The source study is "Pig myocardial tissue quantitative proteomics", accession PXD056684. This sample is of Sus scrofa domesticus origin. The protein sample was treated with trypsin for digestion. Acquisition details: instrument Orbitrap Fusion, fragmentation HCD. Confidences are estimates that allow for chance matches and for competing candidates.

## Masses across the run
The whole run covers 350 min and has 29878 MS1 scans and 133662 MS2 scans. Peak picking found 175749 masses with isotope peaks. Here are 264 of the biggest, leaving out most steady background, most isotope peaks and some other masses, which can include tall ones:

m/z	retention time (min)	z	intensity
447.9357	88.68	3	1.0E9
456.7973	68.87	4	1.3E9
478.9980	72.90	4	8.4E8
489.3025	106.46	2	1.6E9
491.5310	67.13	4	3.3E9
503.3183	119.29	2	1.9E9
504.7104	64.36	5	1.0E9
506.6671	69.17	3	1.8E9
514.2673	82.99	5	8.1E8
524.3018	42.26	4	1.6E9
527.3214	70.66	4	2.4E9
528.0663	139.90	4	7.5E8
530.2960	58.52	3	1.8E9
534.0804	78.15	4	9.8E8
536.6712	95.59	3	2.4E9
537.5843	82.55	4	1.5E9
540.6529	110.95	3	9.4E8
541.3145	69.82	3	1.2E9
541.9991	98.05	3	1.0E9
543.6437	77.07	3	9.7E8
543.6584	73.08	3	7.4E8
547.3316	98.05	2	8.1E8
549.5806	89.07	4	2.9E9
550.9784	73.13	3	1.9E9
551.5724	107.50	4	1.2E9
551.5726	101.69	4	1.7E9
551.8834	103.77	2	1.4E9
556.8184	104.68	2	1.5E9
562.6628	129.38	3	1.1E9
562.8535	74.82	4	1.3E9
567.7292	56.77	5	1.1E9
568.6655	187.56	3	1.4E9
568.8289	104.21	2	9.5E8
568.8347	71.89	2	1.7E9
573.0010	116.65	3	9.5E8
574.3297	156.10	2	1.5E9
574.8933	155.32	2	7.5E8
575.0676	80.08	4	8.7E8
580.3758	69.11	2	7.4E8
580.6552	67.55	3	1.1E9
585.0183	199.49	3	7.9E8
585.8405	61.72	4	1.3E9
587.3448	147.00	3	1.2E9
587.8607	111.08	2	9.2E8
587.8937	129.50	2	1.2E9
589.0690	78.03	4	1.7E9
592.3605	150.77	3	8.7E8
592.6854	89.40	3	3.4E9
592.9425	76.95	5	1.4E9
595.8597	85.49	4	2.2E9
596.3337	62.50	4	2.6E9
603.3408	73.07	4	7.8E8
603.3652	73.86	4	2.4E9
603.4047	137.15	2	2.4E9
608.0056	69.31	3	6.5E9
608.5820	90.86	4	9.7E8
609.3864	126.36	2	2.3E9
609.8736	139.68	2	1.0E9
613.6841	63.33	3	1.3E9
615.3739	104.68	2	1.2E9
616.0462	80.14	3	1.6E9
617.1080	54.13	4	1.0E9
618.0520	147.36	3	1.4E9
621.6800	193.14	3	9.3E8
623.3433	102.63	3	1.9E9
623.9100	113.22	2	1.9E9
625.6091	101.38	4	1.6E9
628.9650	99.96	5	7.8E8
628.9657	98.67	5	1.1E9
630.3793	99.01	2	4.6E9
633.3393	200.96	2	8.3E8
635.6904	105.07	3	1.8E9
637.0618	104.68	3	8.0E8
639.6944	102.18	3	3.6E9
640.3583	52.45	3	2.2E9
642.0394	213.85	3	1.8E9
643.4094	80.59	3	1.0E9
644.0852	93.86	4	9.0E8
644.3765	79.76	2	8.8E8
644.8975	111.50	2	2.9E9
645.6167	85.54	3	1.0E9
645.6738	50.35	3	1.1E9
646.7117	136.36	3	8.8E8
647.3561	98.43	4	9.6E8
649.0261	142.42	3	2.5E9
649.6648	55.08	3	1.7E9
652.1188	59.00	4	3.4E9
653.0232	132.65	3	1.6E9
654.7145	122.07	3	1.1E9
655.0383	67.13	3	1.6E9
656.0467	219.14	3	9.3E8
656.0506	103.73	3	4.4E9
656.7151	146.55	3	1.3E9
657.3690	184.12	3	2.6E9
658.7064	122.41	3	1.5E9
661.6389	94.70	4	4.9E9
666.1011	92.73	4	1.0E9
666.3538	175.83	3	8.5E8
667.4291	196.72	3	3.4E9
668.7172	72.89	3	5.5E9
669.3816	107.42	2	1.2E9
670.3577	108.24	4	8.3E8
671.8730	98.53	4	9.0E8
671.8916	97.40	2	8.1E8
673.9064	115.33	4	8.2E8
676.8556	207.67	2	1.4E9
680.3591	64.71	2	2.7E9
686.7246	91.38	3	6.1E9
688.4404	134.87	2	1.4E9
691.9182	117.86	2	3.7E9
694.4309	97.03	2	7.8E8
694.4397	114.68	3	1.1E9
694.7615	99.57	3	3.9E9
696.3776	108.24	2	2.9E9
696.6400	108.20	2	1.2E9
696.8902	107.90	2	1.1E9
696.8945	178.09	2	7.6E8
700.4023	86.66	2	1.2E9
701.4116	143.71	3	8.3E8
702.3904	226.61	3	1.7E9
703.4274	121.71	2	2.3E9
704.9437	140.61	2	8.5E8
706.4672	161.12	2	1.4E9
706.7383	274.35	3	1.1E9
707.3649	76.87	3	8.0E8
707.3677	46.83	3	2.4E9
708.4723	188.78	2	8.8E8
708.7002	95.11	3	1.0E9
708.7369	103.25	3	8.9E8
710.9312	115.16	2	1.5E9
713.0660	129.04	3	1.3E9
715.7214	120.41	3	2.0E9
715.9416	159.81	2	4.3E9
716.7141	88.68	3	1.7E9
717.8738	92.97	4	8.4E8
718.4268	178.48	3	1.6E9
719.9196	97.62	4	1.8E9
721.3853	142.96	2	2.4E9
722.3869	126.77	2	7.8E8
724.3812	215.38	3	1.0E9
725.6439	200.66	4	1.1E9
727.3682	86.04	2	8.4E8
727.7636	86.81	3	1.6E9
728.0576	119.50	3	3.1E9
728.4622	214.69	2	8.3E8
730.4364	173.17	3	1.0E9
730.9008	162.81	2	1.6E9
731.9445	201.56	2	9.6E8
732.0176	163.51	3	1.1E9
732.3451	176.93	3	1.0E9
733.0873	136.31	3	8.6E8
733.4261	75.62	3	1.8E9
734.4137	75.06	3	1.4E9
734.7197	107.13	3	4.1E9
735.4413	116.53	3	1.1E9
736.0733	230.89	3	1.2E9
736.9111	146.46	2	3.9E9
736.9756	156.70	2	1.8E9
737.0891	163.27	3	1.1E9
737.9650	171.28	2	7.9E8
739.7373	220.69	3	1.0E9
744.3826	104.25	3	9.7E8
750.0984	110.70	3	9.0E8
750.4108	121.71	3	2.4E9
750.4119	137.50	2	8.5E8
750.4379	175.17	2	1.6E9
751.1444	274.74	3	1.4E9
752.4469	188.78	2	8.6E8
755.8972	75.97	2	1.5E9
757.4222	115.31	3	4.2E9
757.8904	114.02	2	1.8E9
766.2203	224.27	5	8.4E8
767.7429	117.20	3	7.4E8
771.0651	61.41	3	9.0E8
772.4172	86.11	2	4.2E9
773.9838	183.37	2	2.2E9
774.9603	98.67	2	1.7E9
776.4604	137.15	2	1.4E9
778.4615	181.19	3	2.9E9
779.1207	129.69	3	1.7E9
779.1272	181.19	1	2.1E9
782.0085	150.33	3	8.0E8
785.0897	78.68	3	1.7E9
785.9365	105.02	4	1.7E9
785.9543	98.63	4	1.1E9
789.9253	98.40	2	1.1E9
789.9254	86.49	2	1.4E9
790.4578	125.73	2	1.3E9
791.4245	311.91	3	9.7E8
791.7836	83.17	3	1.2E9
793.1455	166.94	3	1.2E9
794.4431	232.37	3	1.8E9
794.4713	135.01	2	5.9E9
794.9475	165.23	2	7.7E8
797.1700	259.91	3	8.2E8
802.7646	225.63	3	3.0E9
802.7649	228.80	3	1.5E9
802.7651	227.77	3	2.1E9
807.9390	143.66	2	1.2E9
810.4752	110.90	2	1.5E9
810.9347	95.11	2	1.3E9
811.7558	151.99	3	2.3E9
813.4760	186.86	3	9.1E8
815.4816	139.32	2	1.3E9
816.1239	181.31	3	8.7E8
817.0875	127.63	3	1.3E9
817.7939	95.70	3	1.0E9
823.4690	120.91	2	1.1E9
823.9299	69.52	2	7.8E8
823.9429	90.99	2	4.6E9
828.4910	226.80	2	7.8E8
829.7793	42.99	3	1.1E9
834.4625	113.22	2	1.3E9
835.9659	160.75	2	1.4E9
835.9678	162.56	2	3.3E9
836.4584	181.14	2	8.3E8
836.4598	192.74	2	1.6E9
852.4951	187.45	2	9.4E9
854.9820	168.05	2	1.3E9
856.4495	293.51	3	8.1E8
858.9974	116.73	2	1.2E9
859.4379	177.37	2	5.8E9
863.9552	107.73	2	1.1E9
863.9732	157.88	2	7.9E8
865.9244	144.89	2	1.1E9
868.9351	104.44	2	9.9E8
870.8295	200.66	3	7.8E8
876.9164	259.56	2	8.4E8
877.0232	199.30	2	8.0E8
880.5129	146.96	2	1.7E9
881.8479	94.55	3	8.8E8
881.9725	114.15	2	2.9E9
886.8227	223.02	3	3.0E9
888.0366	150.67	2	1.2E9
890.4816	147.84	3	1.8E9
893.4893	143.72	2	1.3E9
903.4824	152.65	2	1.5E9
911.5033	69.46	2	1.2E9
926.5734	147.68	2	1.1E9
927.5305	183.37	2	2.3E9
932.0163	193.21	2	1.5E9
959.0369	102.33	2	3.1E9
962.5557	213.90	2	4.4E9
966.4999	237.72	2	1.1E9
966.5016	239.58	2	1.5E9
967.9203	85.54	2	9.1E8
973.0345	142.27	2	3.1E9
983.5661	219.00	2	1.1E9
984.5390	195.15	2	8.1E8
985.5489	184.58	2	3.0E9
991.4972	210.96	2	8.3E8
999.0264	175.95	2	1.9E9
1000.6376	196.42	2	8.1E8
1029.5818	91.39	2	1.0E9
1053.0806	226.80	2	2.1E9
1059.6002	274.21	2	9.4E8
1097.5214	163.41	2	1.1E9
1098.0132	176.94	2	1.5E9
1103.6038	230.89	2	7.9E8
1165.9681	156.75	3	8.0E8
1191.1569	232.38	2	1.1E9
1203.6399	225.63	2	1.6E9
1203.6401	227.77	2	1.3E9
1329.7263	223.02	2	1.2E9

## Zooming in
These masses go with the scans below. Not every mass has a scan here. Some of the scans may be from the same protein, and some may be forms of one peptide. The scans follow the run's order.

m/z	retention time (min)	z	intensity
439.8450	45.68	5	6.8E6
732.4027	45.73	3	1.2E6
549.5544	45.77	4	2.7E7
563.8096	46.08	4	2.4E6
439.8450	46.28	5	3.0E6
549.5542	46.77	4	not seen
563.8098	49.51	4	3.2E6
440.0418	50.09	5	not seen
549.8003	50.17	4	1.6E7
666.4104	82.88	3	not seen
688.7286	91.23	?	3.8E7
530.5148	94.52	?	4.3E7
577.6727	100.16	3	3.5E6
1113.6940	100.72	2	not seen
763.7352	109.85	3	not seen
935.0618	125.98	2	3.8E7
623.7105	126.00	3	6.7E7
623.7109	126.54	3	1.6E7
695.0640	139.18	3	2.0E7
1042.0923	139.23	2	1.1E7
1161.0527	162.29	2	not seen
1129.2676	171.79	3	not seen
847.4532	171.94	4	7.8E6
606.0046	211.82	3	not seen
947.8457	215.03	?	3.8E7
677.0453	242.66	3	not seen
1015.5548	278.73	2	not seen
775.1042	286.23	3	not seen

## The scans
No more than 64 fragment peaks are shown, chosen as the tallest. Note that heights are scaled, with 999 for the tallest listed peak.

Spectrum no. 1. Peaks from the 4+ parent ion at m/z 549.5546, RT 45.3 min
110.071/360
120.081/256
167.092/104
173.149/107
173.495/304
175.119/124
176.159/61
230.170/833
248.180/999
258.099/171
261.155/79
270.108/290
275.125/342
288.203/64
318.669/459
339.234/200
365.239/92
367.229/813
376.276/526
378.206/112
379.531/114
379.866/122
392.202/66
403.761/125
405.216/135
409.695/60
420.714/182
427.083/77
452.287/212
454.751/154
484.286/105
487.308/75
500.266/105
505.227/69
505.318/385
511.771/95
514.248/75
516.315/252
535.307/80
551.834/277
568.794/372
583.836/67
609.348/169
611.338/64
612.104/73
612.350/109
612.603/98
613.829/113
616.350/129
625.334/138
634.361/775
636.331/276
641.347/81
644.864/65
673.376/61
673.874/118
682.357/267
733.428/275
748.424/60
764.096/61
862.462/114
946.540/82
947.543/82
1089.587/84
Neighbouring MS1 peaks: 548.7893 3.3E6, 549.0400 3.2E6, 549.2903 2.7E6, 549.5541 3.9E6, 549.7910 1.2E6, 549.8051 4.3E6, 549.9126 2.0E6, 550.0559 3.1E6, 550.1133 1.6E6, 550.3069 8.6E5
Fragment matches:
376.28: y1
505.32: y2
634.36: y3
733.43: y4
946.54: y6
367.23: b1
405.22: b5++
454.75: b6++
511.77: b7++
568.79: b8++
379.53: b8+++
625.33: b9++
682.36: b10++
487.31: y2-H2O
616.35: y3-H2O
339.23: a1
110.07: imm H
230.17: tag ion
379.87: b8+++ isotope
947.54: y6 isotope
Best candidate: [TMT6plex]-HHAAYVNNLNVVEEK[TMT6plex]
Match confidence: near certain, 99%
From: Superoxide dismutase (A0A480YQL4)

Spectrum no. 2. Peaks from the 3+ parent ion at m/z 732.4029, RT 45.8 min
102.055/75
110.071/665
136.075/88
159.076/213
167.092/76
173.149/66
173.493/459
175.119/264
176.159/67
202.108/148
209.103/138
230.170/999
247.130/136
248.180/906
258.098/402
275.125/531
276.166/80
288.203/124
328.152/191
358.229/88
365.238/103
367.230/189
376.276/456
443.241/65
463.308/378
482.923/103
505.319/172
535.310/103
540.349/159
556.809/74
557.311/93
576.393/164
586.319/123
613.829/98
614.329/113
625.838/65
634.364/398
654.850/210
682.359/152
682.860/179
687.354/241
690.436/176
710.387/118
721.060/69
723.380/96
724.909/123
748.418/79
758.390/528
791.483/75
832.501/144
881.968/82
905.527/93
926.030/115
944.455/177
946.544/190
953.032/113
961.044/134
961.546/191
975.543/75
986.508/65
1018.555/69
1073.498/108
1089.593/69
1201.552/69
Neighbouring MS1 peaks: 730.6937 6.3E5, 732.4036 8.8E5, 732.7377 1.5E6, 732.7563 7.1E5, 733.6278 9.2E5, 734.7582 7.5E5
Same neutral mass as scan 1, in a different charge state and at about the same time. Recurring here: scan 1's b1, b10++, y1, y2, y3 and y6.
Fragment matches:
376.28: y1
505.32: y2
634.36: y3
832.50: y5
946.54: y6
367.23: b1
682.36: b10++
557.31: b3-H2O
723.38: b11-NH3++
102.06: imm E
110.07: imm H
136.08: imm Y
230.17: tag ion
682.86: b10++ isotope
Best candidate: [TMT6plex]-HHAAYVNNLNVVEEK[TMT6plex]
Match confidence: very likely, 90%
From: Superoxide dismutase (A0A480YQL4)

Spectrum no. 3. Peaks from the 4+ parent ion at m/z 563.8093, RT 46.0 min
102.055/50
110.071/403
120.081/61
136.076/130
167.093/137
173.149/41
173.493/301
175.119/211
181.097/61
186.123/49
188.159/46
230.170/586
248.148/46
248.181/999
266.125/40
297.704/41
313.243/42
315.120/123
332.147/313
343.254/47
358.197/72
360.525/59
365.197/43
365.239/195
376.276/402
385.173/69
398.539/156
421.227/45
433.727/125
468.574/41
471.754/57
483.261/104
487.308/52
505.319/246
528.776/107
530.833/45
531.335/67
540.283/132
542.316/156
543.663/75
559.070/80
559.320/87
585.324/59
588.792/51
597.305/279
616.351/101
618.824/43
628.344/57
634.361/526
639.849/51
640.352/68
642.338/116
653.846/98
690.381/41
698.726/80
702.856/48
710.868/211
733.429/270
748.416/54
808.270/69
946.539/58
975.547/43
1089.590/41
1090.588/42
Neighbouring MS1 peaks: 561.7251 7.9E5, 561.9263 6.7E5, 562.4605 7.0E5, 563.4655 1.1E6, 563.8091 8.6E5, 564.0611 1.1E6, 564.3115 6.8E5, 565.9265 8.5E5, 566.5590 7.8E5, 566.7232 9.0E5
Fragment matches:
376.28: y1
505.32: y2
634.36: y3
733.43: y4
946.54: y6
433.73: b5++
483.26: b6++
540.28: b7++
360.53: b7+++
597.31: b8++
398.54: b8+++
653.85: b9++
710.87: b10++
487.31: y2-H2O
616.35: y3-H2O
588.79: b8-NH3++
102.06: imm E
110.07: imm H
136.08: imm Y
230.17: tag ion
Best candidate: [TMT6plex]-HH[Carbamidomethyl]AAYVNNLNVVEEK[TMT6plex]
Match confidence: long shot, 35%
Next best: [TMT6plex]-H[Carbamidomethyl]HAAYVNNLNVVEEK[TMT6plex] (long shot, 35%)
The site of the modification is ambiguous.
From: Superoxide dismutase (A0A480YQL4), if the peptide is right

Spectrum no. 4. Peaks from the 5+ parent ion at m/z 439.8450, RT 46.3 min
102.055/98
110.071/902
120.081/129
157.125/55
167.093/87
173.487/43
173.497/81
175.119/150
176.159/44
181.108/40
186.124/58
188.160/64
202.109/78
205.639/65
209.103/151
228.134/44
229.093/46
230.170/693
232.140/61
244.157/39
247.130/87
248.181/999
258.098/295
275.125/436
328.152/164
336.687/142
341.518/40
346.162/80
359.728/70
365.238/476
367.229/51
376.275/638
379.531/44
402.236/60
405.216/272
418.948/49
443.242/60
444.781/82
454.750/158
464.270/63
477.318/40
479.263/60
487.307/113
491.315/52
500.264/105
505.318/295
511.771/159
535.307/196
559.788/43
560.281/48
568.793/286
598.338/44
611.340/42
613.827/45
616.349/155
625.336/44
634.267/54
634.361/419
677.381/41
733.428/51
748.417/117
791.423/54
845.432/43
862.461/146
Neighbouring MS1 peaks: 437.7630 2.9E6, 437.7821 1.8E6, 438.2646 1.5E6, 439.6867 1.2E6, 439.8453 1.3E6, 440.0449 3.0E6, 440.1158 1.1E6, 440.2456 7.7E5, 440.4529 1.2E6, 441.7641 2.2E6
The same neutral mass as scan 1, at another charge. Recurring here: scan 1's b7++, b8++, b8+++, b9++, y1, y2, y3 and y4.
Fragment matches:
376.28: y1
505.32: y2
634.36: y3
733.43: y4
367.23: b1
405.22: b5++
454.75: b6++
511.77: b7++
341.52: b7+++
568.79: b8++
379.53: b8+++
625.34: b9++
487.31: y2-H2O
244.16: y2-H2O++
616.35: y3-H2O
559.79: b8-H2O++
560.28: b8-NH3++
102.06: imm E
110.07: imm H
230.17: tag ion
Best candidate: [TMT6plex]-HHAAYVNNLNVVEEK[TMT6plex]
Match confidence: near certain, 99%
From: Superoxide dismutase (A0A480YQL4)

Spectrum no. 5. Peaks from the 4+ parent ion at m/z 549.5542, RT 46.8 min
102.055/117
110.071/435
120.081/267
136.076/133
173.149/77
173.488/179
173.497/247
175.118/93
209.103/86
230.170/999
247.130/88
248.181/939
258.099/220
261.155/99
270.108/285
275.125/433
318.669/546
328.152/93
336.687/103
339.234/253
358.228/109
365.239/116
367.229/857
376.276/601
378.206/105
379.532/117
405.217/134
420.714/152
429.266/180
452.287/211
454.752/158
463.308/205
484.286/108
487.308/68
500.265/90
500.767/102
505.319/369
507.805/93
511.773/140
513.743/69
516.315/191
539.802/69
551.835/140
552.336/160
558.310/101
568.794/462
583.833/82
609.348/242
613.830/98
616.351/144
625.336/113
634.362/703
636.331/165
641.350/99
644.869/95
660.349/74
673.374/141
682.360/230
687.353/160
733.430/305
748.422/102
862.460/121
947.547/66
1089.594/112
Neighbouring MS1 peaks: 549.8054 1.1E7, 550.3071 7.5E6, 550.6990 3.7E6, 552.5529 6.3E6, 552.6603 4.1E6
The same neutral mass as scan 2, in a different charge state. Recurring here: that scan's b1, b10++, y1, y2 and y3.
Fragment matches:
376.28: y1
505.32: y2
634.36: y3
733.43: y4
367.23: b1
405.22: b5++
454.75: b6++
511.77: b7++
568.79: b8++
379.53: b8+++
625.34: b9++
682.36: b10++
487.31: y2-H2O
616.35: y3-H2O
339.23: a1
102.06: imm E
110.07: imm H
136.08: imm Y
230.17: tag ion
Best candidate: [TMT6plex]-HHAAYVNNLNVVEEK[TMT6plex]
Match confidence: near certain, 99%
From: Superoxide dismutase (A0A480YQL4)

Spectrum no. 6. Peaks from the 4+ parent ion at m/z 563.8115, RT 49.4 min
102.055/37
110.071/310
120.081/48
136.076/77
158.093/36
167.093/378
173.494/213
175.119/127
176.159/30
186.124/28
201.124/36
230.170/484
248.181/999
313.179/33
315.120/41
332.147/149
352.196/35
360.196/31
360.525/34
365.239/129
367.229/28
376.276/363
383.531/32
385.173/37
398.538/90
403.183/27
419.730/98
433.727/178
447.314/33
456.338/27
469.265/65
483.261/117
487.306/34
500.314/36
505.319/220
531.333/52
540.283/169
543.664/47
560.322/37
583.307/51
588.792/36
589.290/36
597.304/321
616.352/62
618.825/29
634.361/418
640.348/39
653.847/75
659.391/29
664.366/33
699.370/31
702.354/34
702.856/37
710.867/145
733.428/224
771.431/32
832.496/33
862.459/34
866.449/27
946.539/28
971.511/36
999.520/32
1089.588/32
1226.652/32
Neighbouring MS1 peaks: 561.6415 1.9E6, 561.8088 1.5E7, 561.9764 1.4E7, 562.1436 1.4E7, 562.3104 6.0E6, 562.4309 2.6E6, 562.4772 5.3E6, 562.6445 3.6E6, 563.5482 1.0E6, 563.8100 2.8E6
Compared with scan 1, the neutral mass is about 57.03 Da heavier. The peaks in common include that scan's b1, y1, y2, y3, y4 and y6. Shifted by that mass, divided by the ion's charge: that scan's b5++ to 433.73, b6++ to 483.26, b7++ to 540.28, b8++ to 597.30, b8+++ to 398.54.
Fragment matches:
376.28: y1
505.32: y2
634.36: y3
733.43: y4
832.50: y5
946.54: y6
367.23: b1
352.20: b4++
866.45: b5
433.73: b5++
483.26: b6++
540.28: b7++
360.53: b7+++
597.30: b8++
398.54: b8+++
653.85: b9++
710.87: b10++
583.31: b13+++
487.31: y2-H2O
616.35: y3-H2O
588.79: b8-NH3++
702.35: b10-NH3++
102.06: imm E
110.07: imm H
136.08: imm Y
230.17: tag ion
589.29: b8-NH3++ isotope
702.86: b10-NH3++ isotope
Best candidate: [TMT6plex]-HH[Carbamidomethyl]AAYVNNLNVVEEK[TMT6plex]
Match confidence: likely, 70%
From: Superoxide dismutase (A0A480YQL4), if the peptide is right

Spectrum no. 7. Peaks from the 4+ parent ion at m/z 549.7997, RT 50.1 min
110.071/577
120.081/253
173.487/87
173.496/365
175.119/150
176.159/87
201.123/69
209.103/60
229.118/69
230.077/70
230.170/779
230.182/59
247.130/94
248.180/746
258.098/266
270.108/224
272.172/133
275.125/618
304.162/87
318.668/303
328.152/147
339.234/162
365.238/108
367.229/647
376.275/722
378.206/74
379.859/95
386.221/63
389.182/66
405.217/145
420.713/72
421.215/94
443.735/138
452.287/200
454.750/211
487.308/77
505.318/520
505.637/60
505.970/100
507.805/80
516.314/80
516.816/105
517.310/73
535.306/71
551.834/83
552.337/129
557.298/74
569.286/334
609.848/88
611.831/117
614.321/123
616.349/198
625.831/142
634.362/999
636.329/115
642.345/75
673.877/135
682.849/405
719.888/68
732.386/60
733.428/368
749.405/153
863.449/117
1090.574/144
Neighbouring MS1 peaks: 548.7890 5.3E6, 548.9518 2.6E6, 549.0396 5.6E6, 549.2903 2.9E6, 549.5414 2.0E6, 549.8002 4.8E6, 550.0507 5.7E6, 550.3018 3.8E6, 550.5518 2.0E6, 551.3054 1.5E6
Compared with scan 1, this peptide measures about 0.98 Da heavier. Shared peaks include that scan's b1, b5++, b6++, y1, y2, y3 and y4. Shifted by that mass, divided by the ion's charge: that scan's b8++ to 569.29, b8+++ to 379.86, b9++ to 625.83, b10++ to 682.85.
Fragment matches:
376.28: y1
505.32: y2
634.36: y3
733.43: y4
367.23: b1
405.22: b5++
454.75: b6++
569.29: b8++
379.86: b8+++
625.83: b9++
682.85: b10++
732.39: b11++
487.31: y2-H2O
616.35: y3-H2O
339.23: a1
201.12: int(VE-CO)
209.10: int(HA)
229.12: int(VE)
230.08: int(N[Deamidated]N)
110.07: imm H
230.17: tag ion
Best candidate: [TMT6plex]-HHAAYVN[Deamidated]NLNVVEEK[TMT6plex]
Match confidence: toss-up, 50%
Next best: [TMT6plex]-HHAAYVNN[Deamidated]LNVVEEK[TMT6plex] (toss-up, 45%)
The site of the modification is ambiguous.
From: Superoxide dismutase (A0A480YQL4)

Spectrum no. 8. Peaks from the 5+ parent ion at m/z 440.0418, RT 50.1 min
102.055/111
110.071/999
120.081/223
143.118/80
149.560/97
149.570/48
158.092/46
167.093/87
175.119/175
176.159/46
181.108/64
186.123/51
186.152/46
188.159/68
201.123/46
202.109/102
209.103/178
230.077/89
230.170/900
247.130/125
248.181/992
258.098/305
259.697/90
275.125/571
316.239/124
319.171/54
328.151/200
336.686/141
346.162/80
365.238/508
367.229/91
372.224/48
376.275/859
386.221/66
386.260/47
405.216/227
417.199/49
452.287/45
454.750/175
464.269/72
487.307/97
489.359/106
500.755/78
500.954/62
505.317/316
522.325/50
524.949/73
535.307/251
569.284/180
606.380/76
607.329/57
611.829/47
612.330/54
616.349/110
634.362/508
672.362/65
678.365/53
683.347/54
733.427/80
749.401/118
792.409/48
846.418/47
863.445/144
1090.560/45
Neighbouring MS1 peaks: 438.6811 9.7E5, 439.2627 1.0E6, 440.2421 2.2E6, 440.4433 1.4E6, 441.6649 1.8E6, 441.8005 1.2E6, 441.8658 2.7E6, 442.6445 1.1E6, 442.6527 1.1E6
Compared with scan 1, this peptide measures about 0.98 Da heavier. Recurring here: scan 1's b1, b5++, b6++, y1, y2, y3 and y4. Moved by the same mass, divided by the ion's charge: that scan's b8++ to 569.28.
Fragment matches:
376.28: y1
505.32: y2
634.36: y3
733.43: y4
367.23: b1
405.22: b5++
454.75: b6++
569.28: b8++
487.31: y2-H2O
616.35: y3-H2O
102.06: imm E
110.07: imm H
230.17: tag ion
Best candidate: [TMT6plex]-HHAAYVNN[Deamidated]LNVVEEK[TMT6plex]
Match confidence: toss-up, 50%
Next best: [TMT6plex]-HHAAYVN[Deamidated]NLNVVEEK[TMT6plex] (toss-up, 45%)
The site of the modification is ambiguous.
From: Superoxide dismutase (A0A480YQL4)

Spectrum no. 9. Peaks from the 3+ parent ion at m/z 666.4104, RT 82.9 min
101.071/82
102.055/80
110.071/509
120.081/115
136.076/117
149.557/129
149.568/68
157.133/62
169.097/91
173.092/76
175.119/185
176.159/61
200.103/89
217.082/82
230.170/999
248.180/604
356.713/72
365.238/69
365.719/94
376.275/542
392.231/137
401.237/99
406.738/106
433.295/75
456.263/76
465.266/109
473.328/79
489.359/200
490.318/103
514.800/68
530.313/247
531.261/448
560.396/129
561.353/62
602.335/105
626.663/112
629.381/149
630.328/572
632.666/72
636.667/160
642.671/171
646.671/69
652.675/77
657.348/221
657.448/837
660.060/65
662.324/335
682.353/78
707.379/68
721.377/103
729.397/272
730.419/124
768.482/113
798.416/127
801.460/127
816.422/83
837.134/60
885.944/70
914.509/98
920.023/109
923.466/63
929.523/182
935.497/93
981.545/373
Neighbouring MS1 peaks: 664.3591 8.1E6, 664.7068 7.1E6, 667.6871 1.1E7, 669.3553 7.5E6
Fragment matches:
376.28: y1
489.36: y2
560.40: y3
657.45: y4
530.31: b3
629.38: b4
365.72: b5++
801.46: b6
401.24: b6++
929.52: b7
465.27: b7++
514.80: b8++
768.48: y5-NH3
356.71: b5-H2O++
392.23: b6-H2O++
456.26: b7-H2O++
101.07: imm Q
230.17: tag ion
Best candidate: K[TMT6plex]GDVTAQVALQPALK[TMT6plex]
Match confidence: very likely, 90%
Next best: [TMT6plex]-KGDVTAQVALQPALK[TMT6plex] (long shot, 5%)
The site of the modification is ambiguous.
From: Superoxide dismutase (A0A480YQL4)

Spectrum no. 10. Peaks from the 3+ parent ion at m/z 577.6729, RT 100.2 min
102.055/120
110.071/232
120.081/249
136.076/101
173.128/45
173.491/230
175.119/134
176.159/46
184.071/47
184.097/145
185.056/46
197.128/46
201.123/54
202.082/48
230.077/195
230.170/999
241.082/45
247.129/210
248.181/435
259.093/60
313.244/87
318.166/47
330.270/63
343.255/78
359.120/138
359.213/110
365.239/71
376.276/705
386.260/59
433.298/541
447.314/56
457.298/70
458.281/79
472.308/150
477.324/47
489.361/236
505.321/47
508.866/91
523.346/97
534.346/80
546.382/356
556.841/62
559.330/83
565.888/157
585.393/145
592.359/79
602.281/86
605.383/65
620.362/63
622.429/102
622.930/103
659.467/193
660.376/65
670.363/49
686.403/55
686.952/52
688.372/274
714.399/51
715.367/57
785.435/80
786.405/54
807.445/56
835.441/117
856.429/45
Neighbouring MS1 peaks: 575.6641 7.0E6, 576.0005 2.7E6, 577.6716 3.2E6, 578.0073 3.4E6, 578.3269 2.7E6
Fragment matches:
376.28: y1
489.36: y2
343.26: b1
457.30: b2
714.40: b4
785.44: b5
686.40: a4
102.06: imm E
230.17: tag ion
Best candidate: [TMT6plex]-LNEQASEQILK[TMT6plex]
Match confidence: very likely, 90%
From: Uncharacterized protein (A0A8D0YNH5)

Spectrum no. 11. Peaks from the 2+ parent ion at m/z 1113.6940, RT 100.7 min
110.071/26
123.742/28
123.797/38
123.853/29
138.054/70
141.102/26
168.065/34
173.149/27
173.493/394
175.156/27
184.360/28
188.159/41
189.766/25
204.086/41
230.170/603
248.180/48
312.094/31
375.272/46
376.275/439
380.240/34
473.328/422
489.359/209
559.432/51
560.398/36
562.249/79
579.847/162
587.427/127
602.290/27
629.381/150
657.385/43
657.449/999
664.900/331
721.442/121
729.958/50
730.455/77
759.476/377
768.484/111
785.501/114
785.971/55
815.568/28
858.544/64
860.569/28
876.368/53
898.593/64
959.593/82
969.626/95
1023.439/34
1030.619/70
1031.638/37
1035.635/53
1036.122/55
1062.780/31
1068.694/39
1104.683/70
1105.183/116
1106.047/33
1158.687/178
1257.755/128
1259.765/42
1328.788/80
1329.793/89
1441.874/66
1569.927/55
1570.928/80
Compared with scan 9, the neutral mass is about 229.16 Da heavier. Recurring here: that scan's y1, y2, y3 and y4. Shifted by that mass, divided by the ion's charge: that scan's b3 to 759.48, b4 to 858.54, b6 to 1030.62, b7 to 1158.69, b7++ to 579.85.
Fragment matches:
376.28: y1
489.36: y2
560.40: y3
657.45: y4
785.50: y5
898.59: y6
969.63: y7
1068.69: y8
587.43: b1
759.48: b3
858.54: b4
959.59: b5
1030.62: b6
1158.69: b7
579.85: b7++
1257.76: b8
629.38: b8++
1328.79: b9
664.90: b9++
1441.87: b10
721.44: b10++
1569.93: b11
768.48: y5-NH3
559.43: a1
1104.68: precursor-H2O++
1105.18: precursor-NH3++
230.17: tag ion
1329.79: b9 isotope
1570.93: b11 isotope
Best candidate: [TMT6plex]-K[TMT6plex]GDVTAQVALQPALK[TMT6plex]
Match confidence: near certain, 99%
From: Superoxide dismutase (A0A480YQL4)

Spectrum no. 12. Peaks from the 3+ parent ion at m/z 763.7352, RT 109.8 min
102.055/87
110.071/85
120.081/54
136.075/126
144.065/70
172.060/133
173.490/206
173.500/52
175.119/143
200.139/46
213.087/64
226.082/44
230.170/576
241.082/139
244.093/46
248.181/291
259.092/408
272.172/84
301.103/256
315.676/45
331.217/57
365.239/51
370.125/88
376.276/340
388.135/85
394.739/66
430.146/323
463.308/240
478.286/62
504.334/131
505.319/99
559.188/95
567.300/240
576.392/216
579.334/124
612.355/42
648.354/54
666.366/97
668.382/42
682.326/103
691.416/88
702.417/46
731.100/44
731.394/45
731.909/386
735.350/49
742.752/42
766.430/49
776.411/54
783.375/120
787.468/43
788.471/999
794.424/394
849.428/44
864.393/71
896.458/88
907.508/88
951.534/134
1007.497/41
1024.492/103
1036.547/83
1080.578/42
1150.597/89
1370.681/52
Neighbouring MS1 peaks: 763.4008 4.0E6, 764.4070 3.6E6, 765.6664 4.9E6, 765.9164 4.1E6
Fragment matches:
175.12: y1
272.17: y2
567.30: y5
682.33: y6
783.38: y7
896.46: y8
331.22: b1
478.29: b2
579.33: b3
666.37: b4
794.42: b5
907.51: b6
1036.55: b7
1150.60: b8
1007.50: y9-NH3
648.35: b4-H2O
776.41: b5-H2O
766.43: a5
102.06: imm E
110.07: imm H
120.08: imm F
230.17: tag ion
Best candidate: [TMT6plex]-TFTSQIENIQLTN[Deamidated]GHTPR selected as M+2
Match confidence: very likely, 90%
From: Leiomodin-2 (A0A8D1MN60)

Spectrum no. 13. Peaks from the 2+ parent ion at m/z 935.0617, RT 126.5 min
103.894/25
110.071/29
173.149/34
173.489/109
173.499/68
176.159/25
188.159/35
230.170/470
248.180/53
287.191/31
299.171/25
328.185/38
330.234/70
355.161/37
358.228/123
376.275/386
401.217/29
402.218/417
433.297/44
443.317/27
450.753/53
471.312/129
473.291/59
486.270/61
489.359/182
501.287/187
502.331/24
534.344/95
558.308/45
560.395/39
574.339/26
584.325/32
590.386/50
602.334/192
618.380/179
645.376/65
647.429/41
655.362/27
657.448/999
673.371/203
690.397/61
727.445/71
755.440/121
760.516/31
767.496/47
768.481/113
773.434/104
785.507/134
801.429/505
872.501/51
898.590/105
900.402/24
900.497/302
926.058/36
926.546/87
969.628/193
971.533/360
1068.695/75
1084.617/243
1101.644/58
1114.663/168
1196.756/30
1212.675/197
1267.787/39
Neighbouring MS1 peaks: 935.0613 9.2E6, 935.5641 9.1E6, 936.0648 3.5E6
Against scan 9, the neutral mass is about 128.10 Da lighter. Recurring here: that scan's y1, y2, y3 and y4. Moved by the same mass: scan 9's b3 to 402.22 (b2 here), b4 to 501.29 (b3 here), b6 to 673.37 (b5 here), b7 to 801.43 (b6 here).
Fragment matches:
376.28: y1
489.36: y2
560.40: y3
657.45: y4
785.51: y5
898.59: y6
969.63: y7
1068.70: y8
1196.76: y9
1267.79: y10
287.19: b1
402.22: b2
501.29: b3
602.33: b4
673.37: b5
801.43: b6
900.50: b7
971.53: b8
1084.62: b9
1212.68: b10
768.48: y5-NH3
584.33: b4-H2O
655.36: b5-H2O
473.29: a3
574.34: a4
645.38: a5
773.43: a6
872.50: a7
926.06: precursor-H2O++
926.55: precursor-NH3++
299.17: int(AQV)
230.17: tag ion
Best candidate: [TMT6plex]-GDVTAQVALQPALK[TMT6plex]
Match confidence: near certain, 99%
From: Superoxide dismutase (A0A480YQL4)

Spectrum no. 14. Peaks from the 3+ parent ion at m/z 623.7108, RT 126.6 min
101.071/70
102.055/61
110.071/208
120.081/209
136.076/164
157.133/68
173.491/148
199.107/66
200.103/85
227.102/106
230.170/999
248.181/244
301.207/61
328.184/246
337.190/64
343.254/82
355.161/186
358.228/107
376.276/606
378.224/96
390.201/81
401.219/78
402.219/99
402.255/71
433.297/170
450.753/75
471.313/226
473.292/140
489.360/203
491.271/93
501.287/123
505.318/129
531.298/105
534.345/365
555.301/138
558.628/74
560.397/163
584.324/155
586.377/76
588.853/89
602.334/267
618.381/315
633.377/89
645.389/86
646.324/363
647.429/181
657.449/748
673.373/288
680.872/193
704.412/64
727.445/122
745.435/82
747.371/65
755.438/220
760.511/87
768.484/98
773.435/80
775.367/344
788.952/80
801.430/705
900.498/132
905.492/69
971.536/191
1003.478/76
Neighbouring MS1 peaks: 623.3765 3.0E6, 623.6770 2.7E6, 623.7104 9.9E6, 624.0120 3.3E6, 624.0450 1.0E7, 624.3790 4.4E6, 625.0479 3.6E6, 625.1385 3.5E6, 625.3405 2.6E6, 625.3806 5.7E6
The same neutral mass as scan 13, at another charge and at about the same time. The peaks in common include scan 13's b5, b6, b7, b8, y1, y2, y3 and y4.
Fragment matches:
376.28: y1
489.36: y2
560.40: y3
657.45: y4
402.22: b2
501.29: b3
602.33: b4
673.37: b5
801.43: b6
900.50: b7
971.54: b8
768.48: y5-NH3
584.32: b4-H2O
473.29: a3
773.44: a6
101.07: imm Q
230.17: tag ion
Best candidate: [TMT6plex]-GDVTAQVALQPALK[TMT6plex]
Match confidence: near certain, 99%
From: Superoxide dismutase (A0A480YQL4)
Likely also present: [TMT6plex]-QLFHPEQLITGK[TMT6plex] [z=3] - y2 433.30, b2 471.31, y3 534.35, b3 618.38, y4 647.43, b4 755.44, y5 760.51

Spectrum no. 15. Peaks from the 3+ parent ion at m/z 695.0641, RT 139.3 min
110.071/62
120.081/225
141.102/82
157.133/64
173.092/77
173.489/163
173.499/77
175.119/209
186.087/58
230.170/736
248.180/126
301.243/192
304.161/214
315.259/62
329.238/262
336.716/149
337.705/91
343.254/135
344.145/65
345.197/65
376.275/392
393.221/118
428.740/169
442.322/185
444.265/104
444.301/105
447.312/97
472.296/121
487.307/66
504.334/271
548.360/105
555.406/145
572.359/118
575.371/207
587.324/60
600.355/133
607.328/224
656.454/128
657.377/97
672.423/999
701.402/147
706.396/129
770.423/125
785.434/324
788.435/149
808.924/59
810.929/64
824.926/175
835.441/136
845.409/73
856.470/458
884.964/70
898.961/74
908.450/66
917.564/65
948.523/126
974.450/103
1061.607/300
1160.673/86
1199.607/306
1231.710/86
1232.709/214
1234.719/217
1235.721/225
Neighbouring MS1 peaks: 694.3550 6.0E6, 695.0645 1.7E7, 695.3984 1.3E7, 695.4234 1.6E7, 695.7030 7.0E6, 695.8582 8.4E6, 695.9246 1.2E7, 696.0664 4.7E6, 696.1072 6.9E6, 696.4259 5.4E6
Fragment matches:
376.28: y1
504.33: y2
575.37: y3
672.42: y4
336.72: y4++
343.25: b1
472.30: b2
600.36: b3
657.38: b4
785.43: b5
856.47: b6
1199.61: b9
487.31: y2-NH3
315.26: a1
444.30: a2
572.36: a3
344.15: int(IDD)
230.17: tag ion
Best candidate: [TMT6plex]-LEQGQAIDDLVPAQK[TMT6plex]
Match confidence: near certain, 99%
From: Creatine kinase B-type (CKB, Q29594)
Likely also present: [TMT6plex]-VLITFNQGLR [z=2] - y1 175.12, b2 442.32, b3 555.41, y5 587.32, b4 656.45, y7 835.44, b6 917.56, y8 948.52, y9 1061.61

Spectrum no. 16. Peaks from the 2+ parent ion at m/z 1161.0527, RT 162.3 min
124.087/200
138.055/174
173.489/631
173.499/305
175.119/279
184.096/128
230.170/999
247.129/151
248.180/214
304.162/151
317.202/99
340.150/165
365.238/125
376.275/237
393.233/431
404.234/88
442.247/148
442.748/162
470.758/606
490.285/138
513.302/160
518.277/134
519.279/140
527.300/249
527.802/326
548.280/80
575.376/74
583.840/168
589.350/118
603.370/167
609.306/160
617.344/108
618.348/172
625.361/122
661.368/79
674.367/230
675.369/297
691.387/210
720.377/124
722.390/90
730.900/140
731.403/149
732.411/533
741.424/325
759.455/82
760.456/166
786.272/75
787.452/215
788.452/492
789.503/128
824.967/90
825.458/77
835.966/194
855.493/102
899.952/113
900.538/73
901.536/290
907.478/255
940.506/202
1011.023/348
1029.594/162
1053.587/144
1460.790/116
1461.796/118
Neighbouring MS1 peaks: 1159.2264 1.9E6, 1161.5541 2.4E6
Fragment matches: none made
Best candidate: not identified

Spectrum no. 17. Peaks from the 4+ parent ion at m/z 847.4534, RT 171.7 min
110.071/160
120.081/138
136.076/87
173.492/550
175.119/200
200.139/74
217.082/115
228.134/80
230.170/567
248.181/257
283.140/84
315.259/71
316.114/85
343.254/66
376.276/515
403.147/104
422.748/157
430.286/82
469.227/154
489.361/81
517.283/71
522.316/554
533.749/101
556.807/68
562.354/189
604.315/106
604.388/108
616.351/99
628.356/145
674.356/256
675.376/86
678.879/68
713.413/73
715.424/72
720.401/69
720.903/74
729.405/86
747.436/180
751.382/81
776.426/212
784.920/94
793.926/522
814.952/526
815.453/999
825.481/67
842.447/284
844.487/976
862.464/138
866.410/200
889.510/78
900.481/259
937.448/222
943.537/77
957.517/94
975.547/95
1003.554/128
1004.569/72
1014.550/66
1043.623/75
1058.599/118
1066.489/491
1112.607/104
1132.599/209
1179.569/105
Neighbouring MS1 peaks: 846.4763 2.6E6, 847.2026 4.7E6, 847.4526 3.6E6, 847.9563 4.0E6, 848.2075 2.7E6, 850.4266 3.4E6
Fragment matches:
175.12: y1
675.38: y6
776.43: y7
889.51: y8
1003.55: y9
1132.60: y10
343.25: b1
1043.62: b5
522.32: b5++
628.36: b7++
678.88: b8++
729.41: b9++
793.93: b10++
900.48: b12++
842.45: y15-H2O++
720.40: b9-H2O++
784.92: b10-H2O++
315.26: a1
230.17: tag ion
720.90: b9-H2O++ isotope
Best candidate: [TMT6plex]-IK[TMT6plex]NNDPDTTEVNLN[Deamidated]NIENITSQTLAR
Match confidence: toss-up, 50%
Next best: [TMT6plex]-IK[TMT6plex]NNDPDTTEVNLNN[Deamidated]IENITSQTLAR (long shot, 30%); [TMT6plex]-IK[TMT6plex]NNDPDTTEVNLNNIENITSQTLAR selected as M+1 (long shot, 10%)
A deamidated peptide is hard to tell from a heavier isotope of the unmodified one.
From: Leiomodin-2 (A0A8D1MN60)

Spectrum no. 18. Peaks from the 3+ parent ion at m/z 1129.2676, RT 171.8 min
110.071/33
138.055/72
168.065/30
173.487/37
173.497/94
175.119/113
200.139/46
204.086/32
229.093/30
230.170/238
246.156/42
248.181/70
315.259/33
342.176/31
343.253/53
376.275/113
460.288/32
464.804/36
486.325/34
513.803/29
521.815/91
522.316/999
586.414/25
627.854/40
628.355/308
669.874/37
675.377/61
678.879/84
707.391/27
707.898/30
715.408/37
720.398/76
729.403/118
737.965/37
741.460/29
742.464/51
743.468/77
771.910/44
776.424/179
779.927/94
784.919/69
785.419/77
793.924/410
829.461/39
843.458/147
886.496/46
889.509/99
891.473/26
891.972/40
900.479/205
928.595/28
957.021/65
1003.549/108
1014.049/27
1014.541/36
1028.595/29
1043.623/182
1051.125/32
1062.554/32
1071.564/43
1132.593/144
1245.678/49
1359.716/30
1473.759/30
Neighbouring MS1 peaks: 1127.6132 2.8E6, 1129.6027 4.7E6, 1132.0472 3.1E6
Fragment matches:
175.12: y1
246.16: y2
460.29: y4
675.38: y6
776.42: y7
889.51: y8
1003.55: y9
1132.59: y10
1245.68: y11
1359.72: y12
1473.76: y13
343.25: b1
928.60: b4
464.80: b4++
1043.62: b5
522.32: b5++
628.36: b7++
678.88: b8++
729.40: b9++
793.92: b10++
843.46: b11++
900.48: b12++
957.02: b13++
1014.05: b14++
513.80: b5-NH3++
669.87: b8-H2O++
720.40: b9-H2O++
784.92: b10-H2O++
891.47: b12-H2O++
891.97: b12-NH3++
1062.55: b15-NH3++
315.26: a1
229.09: int(NN)
342.18: int(NLN)
230.17: tag ion
785.42: b10-H2O++ isotope
Best candidate: [TMT6plex]-IK[TMT6plex]NNDPDTTEVNLNNIENITSQTLAR
Match confidence: near certain, 99%
From: Leiomodin-2 (A0A8D1MN60)

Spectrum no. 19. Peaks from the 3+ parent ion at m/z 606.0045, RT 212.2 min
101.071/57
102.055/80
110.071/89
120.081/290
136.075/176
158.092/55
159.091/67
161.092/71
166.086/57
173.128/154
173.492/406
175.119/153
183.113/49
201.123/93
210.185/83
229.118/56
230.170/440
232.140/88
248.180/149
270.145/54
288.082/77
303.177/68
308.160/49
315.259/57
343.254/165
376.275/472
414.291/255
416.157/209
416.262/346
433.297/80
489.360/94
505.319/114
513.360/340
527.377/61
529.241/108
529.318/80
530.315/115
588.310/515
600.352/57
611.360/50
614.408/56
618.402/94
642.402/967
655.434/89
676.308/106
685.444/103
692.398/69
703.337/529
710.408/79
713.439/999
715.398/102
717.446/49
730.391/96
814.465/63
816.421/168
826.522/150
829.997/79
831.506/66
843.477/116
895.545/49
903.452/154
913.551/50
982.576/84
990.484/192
Fragment matches:
175.12: y1
232.14: y2
303.18: y3
416.26: y4
588.31: y6
703.34: y7
816.42: y8
903.45: y9
990.48: y10
343.25: b1
414.29: b2
513.36: b3
642.40: b4
713.44: b5
826.52: b6
913.55: b7
158.09: y1-NH3
895.55: b7-H2O
982.58: b8-H2O
315.26: a1
614.41: a4
685.44: a5
173.13: int(LS-CO)
183.11: int(LS-H2O)
201.12: int(LS)
229.12: int(VE)
288.08: int(DGD)
102.06: imm E
230.17: tag ion
Best candidate: [TMT6plex]-LAVEALSSLDGDLAGR
Match confidence: near certain, 99%
From: Creatine kinase B-type (CKB, Q29594)

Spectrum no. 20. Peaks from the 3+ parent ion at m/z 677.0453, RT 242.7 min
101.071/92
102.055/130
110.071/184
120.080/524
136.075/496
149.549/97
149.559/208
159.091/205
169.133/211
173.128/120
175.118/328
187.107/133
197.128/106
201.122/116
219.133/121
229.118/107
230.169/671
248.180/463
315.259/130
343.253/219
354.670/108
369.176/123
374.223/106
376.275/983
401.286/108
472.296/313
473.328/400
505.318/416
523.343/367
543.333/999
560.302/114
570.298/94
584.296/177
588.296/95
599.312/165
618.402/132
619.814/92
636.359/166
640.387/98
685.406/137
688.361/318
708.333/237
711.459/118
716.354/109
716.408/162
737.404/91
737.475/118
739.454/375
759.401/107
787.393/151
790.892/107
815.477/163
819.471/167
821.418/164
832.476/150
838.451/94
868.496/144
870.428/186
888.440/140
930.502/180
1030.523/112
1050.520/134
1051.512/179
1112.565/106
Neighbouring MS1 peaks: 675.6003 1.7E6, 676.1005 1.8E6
Fragment matches:
376.28: y1
523.34: y2
737.48: y4
708.33: b4
821.42: b5
1050.52: b7
101.07: imm Q
102.06: imm E
120.08: imm F
230.17: tag ion
Best candidate: [TMT6plex]-FC[Carbamidomethyl]NGLTQIETLFK[TMT6plex]
Match confidence: near certain, 99%
From: Creatine kinase B-type (CKB, Q29594)

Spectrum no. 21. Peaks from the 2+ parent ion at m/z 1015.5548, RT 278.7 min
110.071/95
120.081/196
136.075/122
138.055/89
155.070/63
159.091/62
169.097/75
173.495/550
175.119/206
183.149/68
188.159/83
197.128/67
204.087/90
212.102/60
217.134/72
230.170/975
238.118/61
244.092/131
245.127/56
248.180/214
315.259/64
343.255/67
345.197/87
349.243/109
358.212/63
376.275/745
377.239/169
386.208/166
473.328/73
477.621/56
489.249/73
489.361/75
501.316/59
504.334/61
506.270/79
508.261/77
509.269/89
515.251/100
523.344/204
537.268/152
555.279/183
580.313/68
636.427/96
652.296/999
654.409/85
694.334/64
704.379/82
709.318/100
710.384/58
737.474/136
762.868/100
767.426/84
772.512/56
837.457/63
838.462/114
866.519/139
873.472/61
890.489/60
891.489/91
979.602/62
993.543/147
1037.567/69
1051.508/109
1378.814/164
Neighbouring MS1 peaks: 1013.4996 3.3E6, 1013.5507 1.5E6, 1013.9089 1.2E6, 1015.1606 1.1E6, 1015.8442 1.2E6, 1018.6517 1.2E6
Compared with scan 20, the neutral mass is about 0.98 Da heavier. The peaks in common include that scan's y1, y2 and y4. Shifted by that mass: that scan's b4 to 709.32, b7 to 1051.51.
Fragment matches:
376.28: y1
523.34: y2
636.43: y3
737.47: y4
866.52: y5
979.60: y6
1378.81: y10
377.24: b1
537.27: b2
652.30: b3
709.32: b4
1051.51: b7
349.24: a1
509.27: a2
120.08: imm F
230.17: tag ion
Best candidate: [TMT6plex]-FC[Carbamidomethyl]N[Deamidated]GLTQIETLFK[TMT6plex]
Match confidence: near certain, 99%
From: Creatine kinase B-type (CKB, Q29594)

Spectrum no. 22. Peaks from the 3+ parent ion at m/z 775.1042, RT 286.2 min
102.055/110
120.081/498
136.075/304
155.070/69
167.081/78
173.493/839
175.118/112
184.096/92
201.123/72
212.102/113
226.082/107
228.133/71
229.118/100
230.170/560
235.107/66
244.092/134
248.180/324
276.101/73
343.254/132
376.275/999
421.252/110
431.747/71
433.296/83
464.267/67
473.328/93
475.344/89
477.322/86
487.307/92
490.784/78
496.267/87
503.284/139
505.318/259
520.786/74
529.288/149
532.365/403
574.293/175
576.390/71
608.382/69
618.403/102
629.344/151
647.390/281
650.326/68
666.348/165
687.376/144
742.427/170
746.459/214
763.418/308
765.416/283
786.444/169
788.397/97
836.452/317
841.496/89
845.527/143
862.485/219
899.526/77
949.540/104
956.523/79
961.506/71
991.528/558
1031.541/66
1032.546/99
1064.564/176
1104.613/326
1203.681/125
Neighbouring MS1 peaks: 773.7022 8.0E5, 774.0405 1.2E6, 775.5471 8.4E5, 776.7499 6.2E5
Fragment matches:
376.28: y1
475.34: y2
532.37: y3
647.39: y4
746.46: y5
845.53: y6
343.25: b1
763.42: b5
862.49: b6
991.53: b7
1104.61: b8
1203.68: b9
102.06: imm E
120.08: imm F
230.17: tag ion
Best candidate: [TMT6plex]-LGFSEVELVQM[Oxidation]VVDGVK[TMT6plex]
Match confidence: near certain, 98%
From: Creatine kinase B-type (CKB, Q29594)

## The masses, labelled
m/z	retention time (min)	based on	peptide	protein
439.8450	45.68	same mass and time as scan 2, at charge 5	[TMT6plex]-HHAAYVNNLNVVEEK[TMT6plex]	Superoxide dismutase (A0A480YQL4)
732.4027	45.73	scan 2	[TMT6plex]-HHAAYVNNLNVVEEK[TMT6plex]	Superoxide dismutase (A0A480YQL4)
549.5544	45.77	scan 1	[TMT6plex]-HHAAYVNNLNVVEEK[TMT6plex]	Superoxide dismutase (A0A480YQL4)
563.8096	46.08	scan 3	[TMT6plex]-HH[Carbamidomethyl]AAYVNNLNVVEEK[TMT6plex] (only a guess)	Superoxide dismutase (A0A480YQL4), if the peptide is right
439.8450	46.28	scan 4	[TMT6plex]-HHAAYVNNLNVVEEK[TMT6plex]	Superoxide dismutase (A0A480YQL4)
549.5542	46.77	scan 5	[TMT6plex]-HHAAYVNNLNVVEEK[TMT6plex]	Superoxide dismutase (A0A480YQL4)
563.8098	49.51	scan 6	[TMT6plex]-HH[Carbamidomethyl]AAYVNNLNVVEEK[TMT6plex] (uncertain)	Superoxide dismutase (A0A480YQL4), if the peptide is right
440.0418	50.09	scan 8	[TMT6plex]-HHAAYVNN[Deamidated]LNVVEEK[TMT6plex] (site uncertain)	Superoxide dismutase (A0A480YQL4)
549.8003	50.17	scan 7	[TMT6plex]-HHAAYVN[Deamidated]NLNVVEEK[TMT6plex] (site uncertain)	Superoxide dismutase (A0A480YQL4)
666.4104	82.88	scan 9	K[TMT6plex]GDVTAQVALQPALK[TMT6plex] (site uncertain)	Superoxide dismutase (A0A480YQL4)
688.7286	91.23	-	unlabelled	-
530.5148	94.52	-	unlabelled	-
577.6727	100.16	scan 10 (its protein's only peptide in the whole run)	[TMT6plex]-LNEQASEQILK[TMT6plex]	Uncharacterized protein (A0A8D0YNH5) (rests on one peptide)
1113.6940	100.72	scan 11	[TMT6plex]-K[TMT6plex]GDVTAQVALQPALK[TMT6plex]	Superoxide dismutase (A0A480YQL4)
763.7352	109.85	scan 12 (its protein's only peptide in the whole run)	[TMT6plex]-TFTSQIENIQLTN[Deamidated]GHTPR selected as M+2	Leiomodin-2 (A0A8D1MN60) (rests on one peptide)
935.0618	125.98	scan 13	[TMT6plex]-GDVTAQVALQPALK[TMT6plex]	Superoxide dismutase (A0A480YQL4)
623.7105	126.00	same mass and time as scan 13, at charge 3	[TMT6plex]-GDVTAQVALQPALK[TMT6plex]	Superoxide dismutase (A0A480YQL4)
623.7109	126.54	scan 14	[TMT6plex]-GDVTAQVALQPALK[TMT6plex]	Superoxide dismutase (A0A480YQL4)
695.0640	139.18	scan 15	[TMT6plex]-LEQGQAIDDLVPAQK[TMT6plex]	CKB
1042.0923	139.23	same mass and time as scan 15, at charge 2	[TMT6plex]-LEQGQAIDDLVPAQK[TMT6plex]	CKB
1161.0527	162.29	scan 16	unlabelled	-
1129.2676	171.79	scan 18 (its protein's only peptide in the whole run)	[TMT6plex]-IK[TMT6plex]NNDPDTTEVNLNNIENITSQTLAR	Leiomodin-2 (A0A8D1MN60) (rests on one peptide)
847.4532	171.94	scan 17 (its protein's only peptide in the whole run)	[TMT6plex]-IK[TMT6plex]NNDPDTTEVNLN[Deamidated]NIENITSQTLAR (uncertain)	Leiomodin-2 (A0A8D1MN60) (rests on one peptide)
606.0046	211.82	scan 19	[TMT6plex]-LAVEALSSLDGDLAGR	CKB
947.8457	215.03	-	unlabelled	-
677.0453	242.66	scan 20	[TMT6plex]-FC[Carbamidomethyl]NGLTQIETLFK[TMT6plex]	CKB
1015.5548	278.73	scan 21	[TMT6plex]-FC[Carbamidomethyl]N[Deamidated]GLTQIETLFK[TMT6plex]	CKB
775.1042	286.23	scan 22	[TMT6plex]-LGFSEVELVQM[Oxidation]VVDGVK[TMT6plex]	CKB

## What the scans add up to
- Scans 1, 2, 4, 5, 7, 8, 9, 11, 13 and 14: 3 peptides of Superoxide dismutase (A0A480YQL4). These scans cover residues 73-87 and 94-108 of its 241 residues. Scans 3 and 6 may belong here too.
- Scans 12, 17 and 18: 2 peptides of Leiomodin-2 (A0A8D1MN60). These scans cover residues 165-182 and 207-232 of its 579 residues.
- Scans 15, 19, 20, 21 and 22: 4 peptides of Creatine kinase B-type (CKB, Q29594). These scans cover residues 157-172, 253-265, 342-358 and 367-381 of its 381 residues.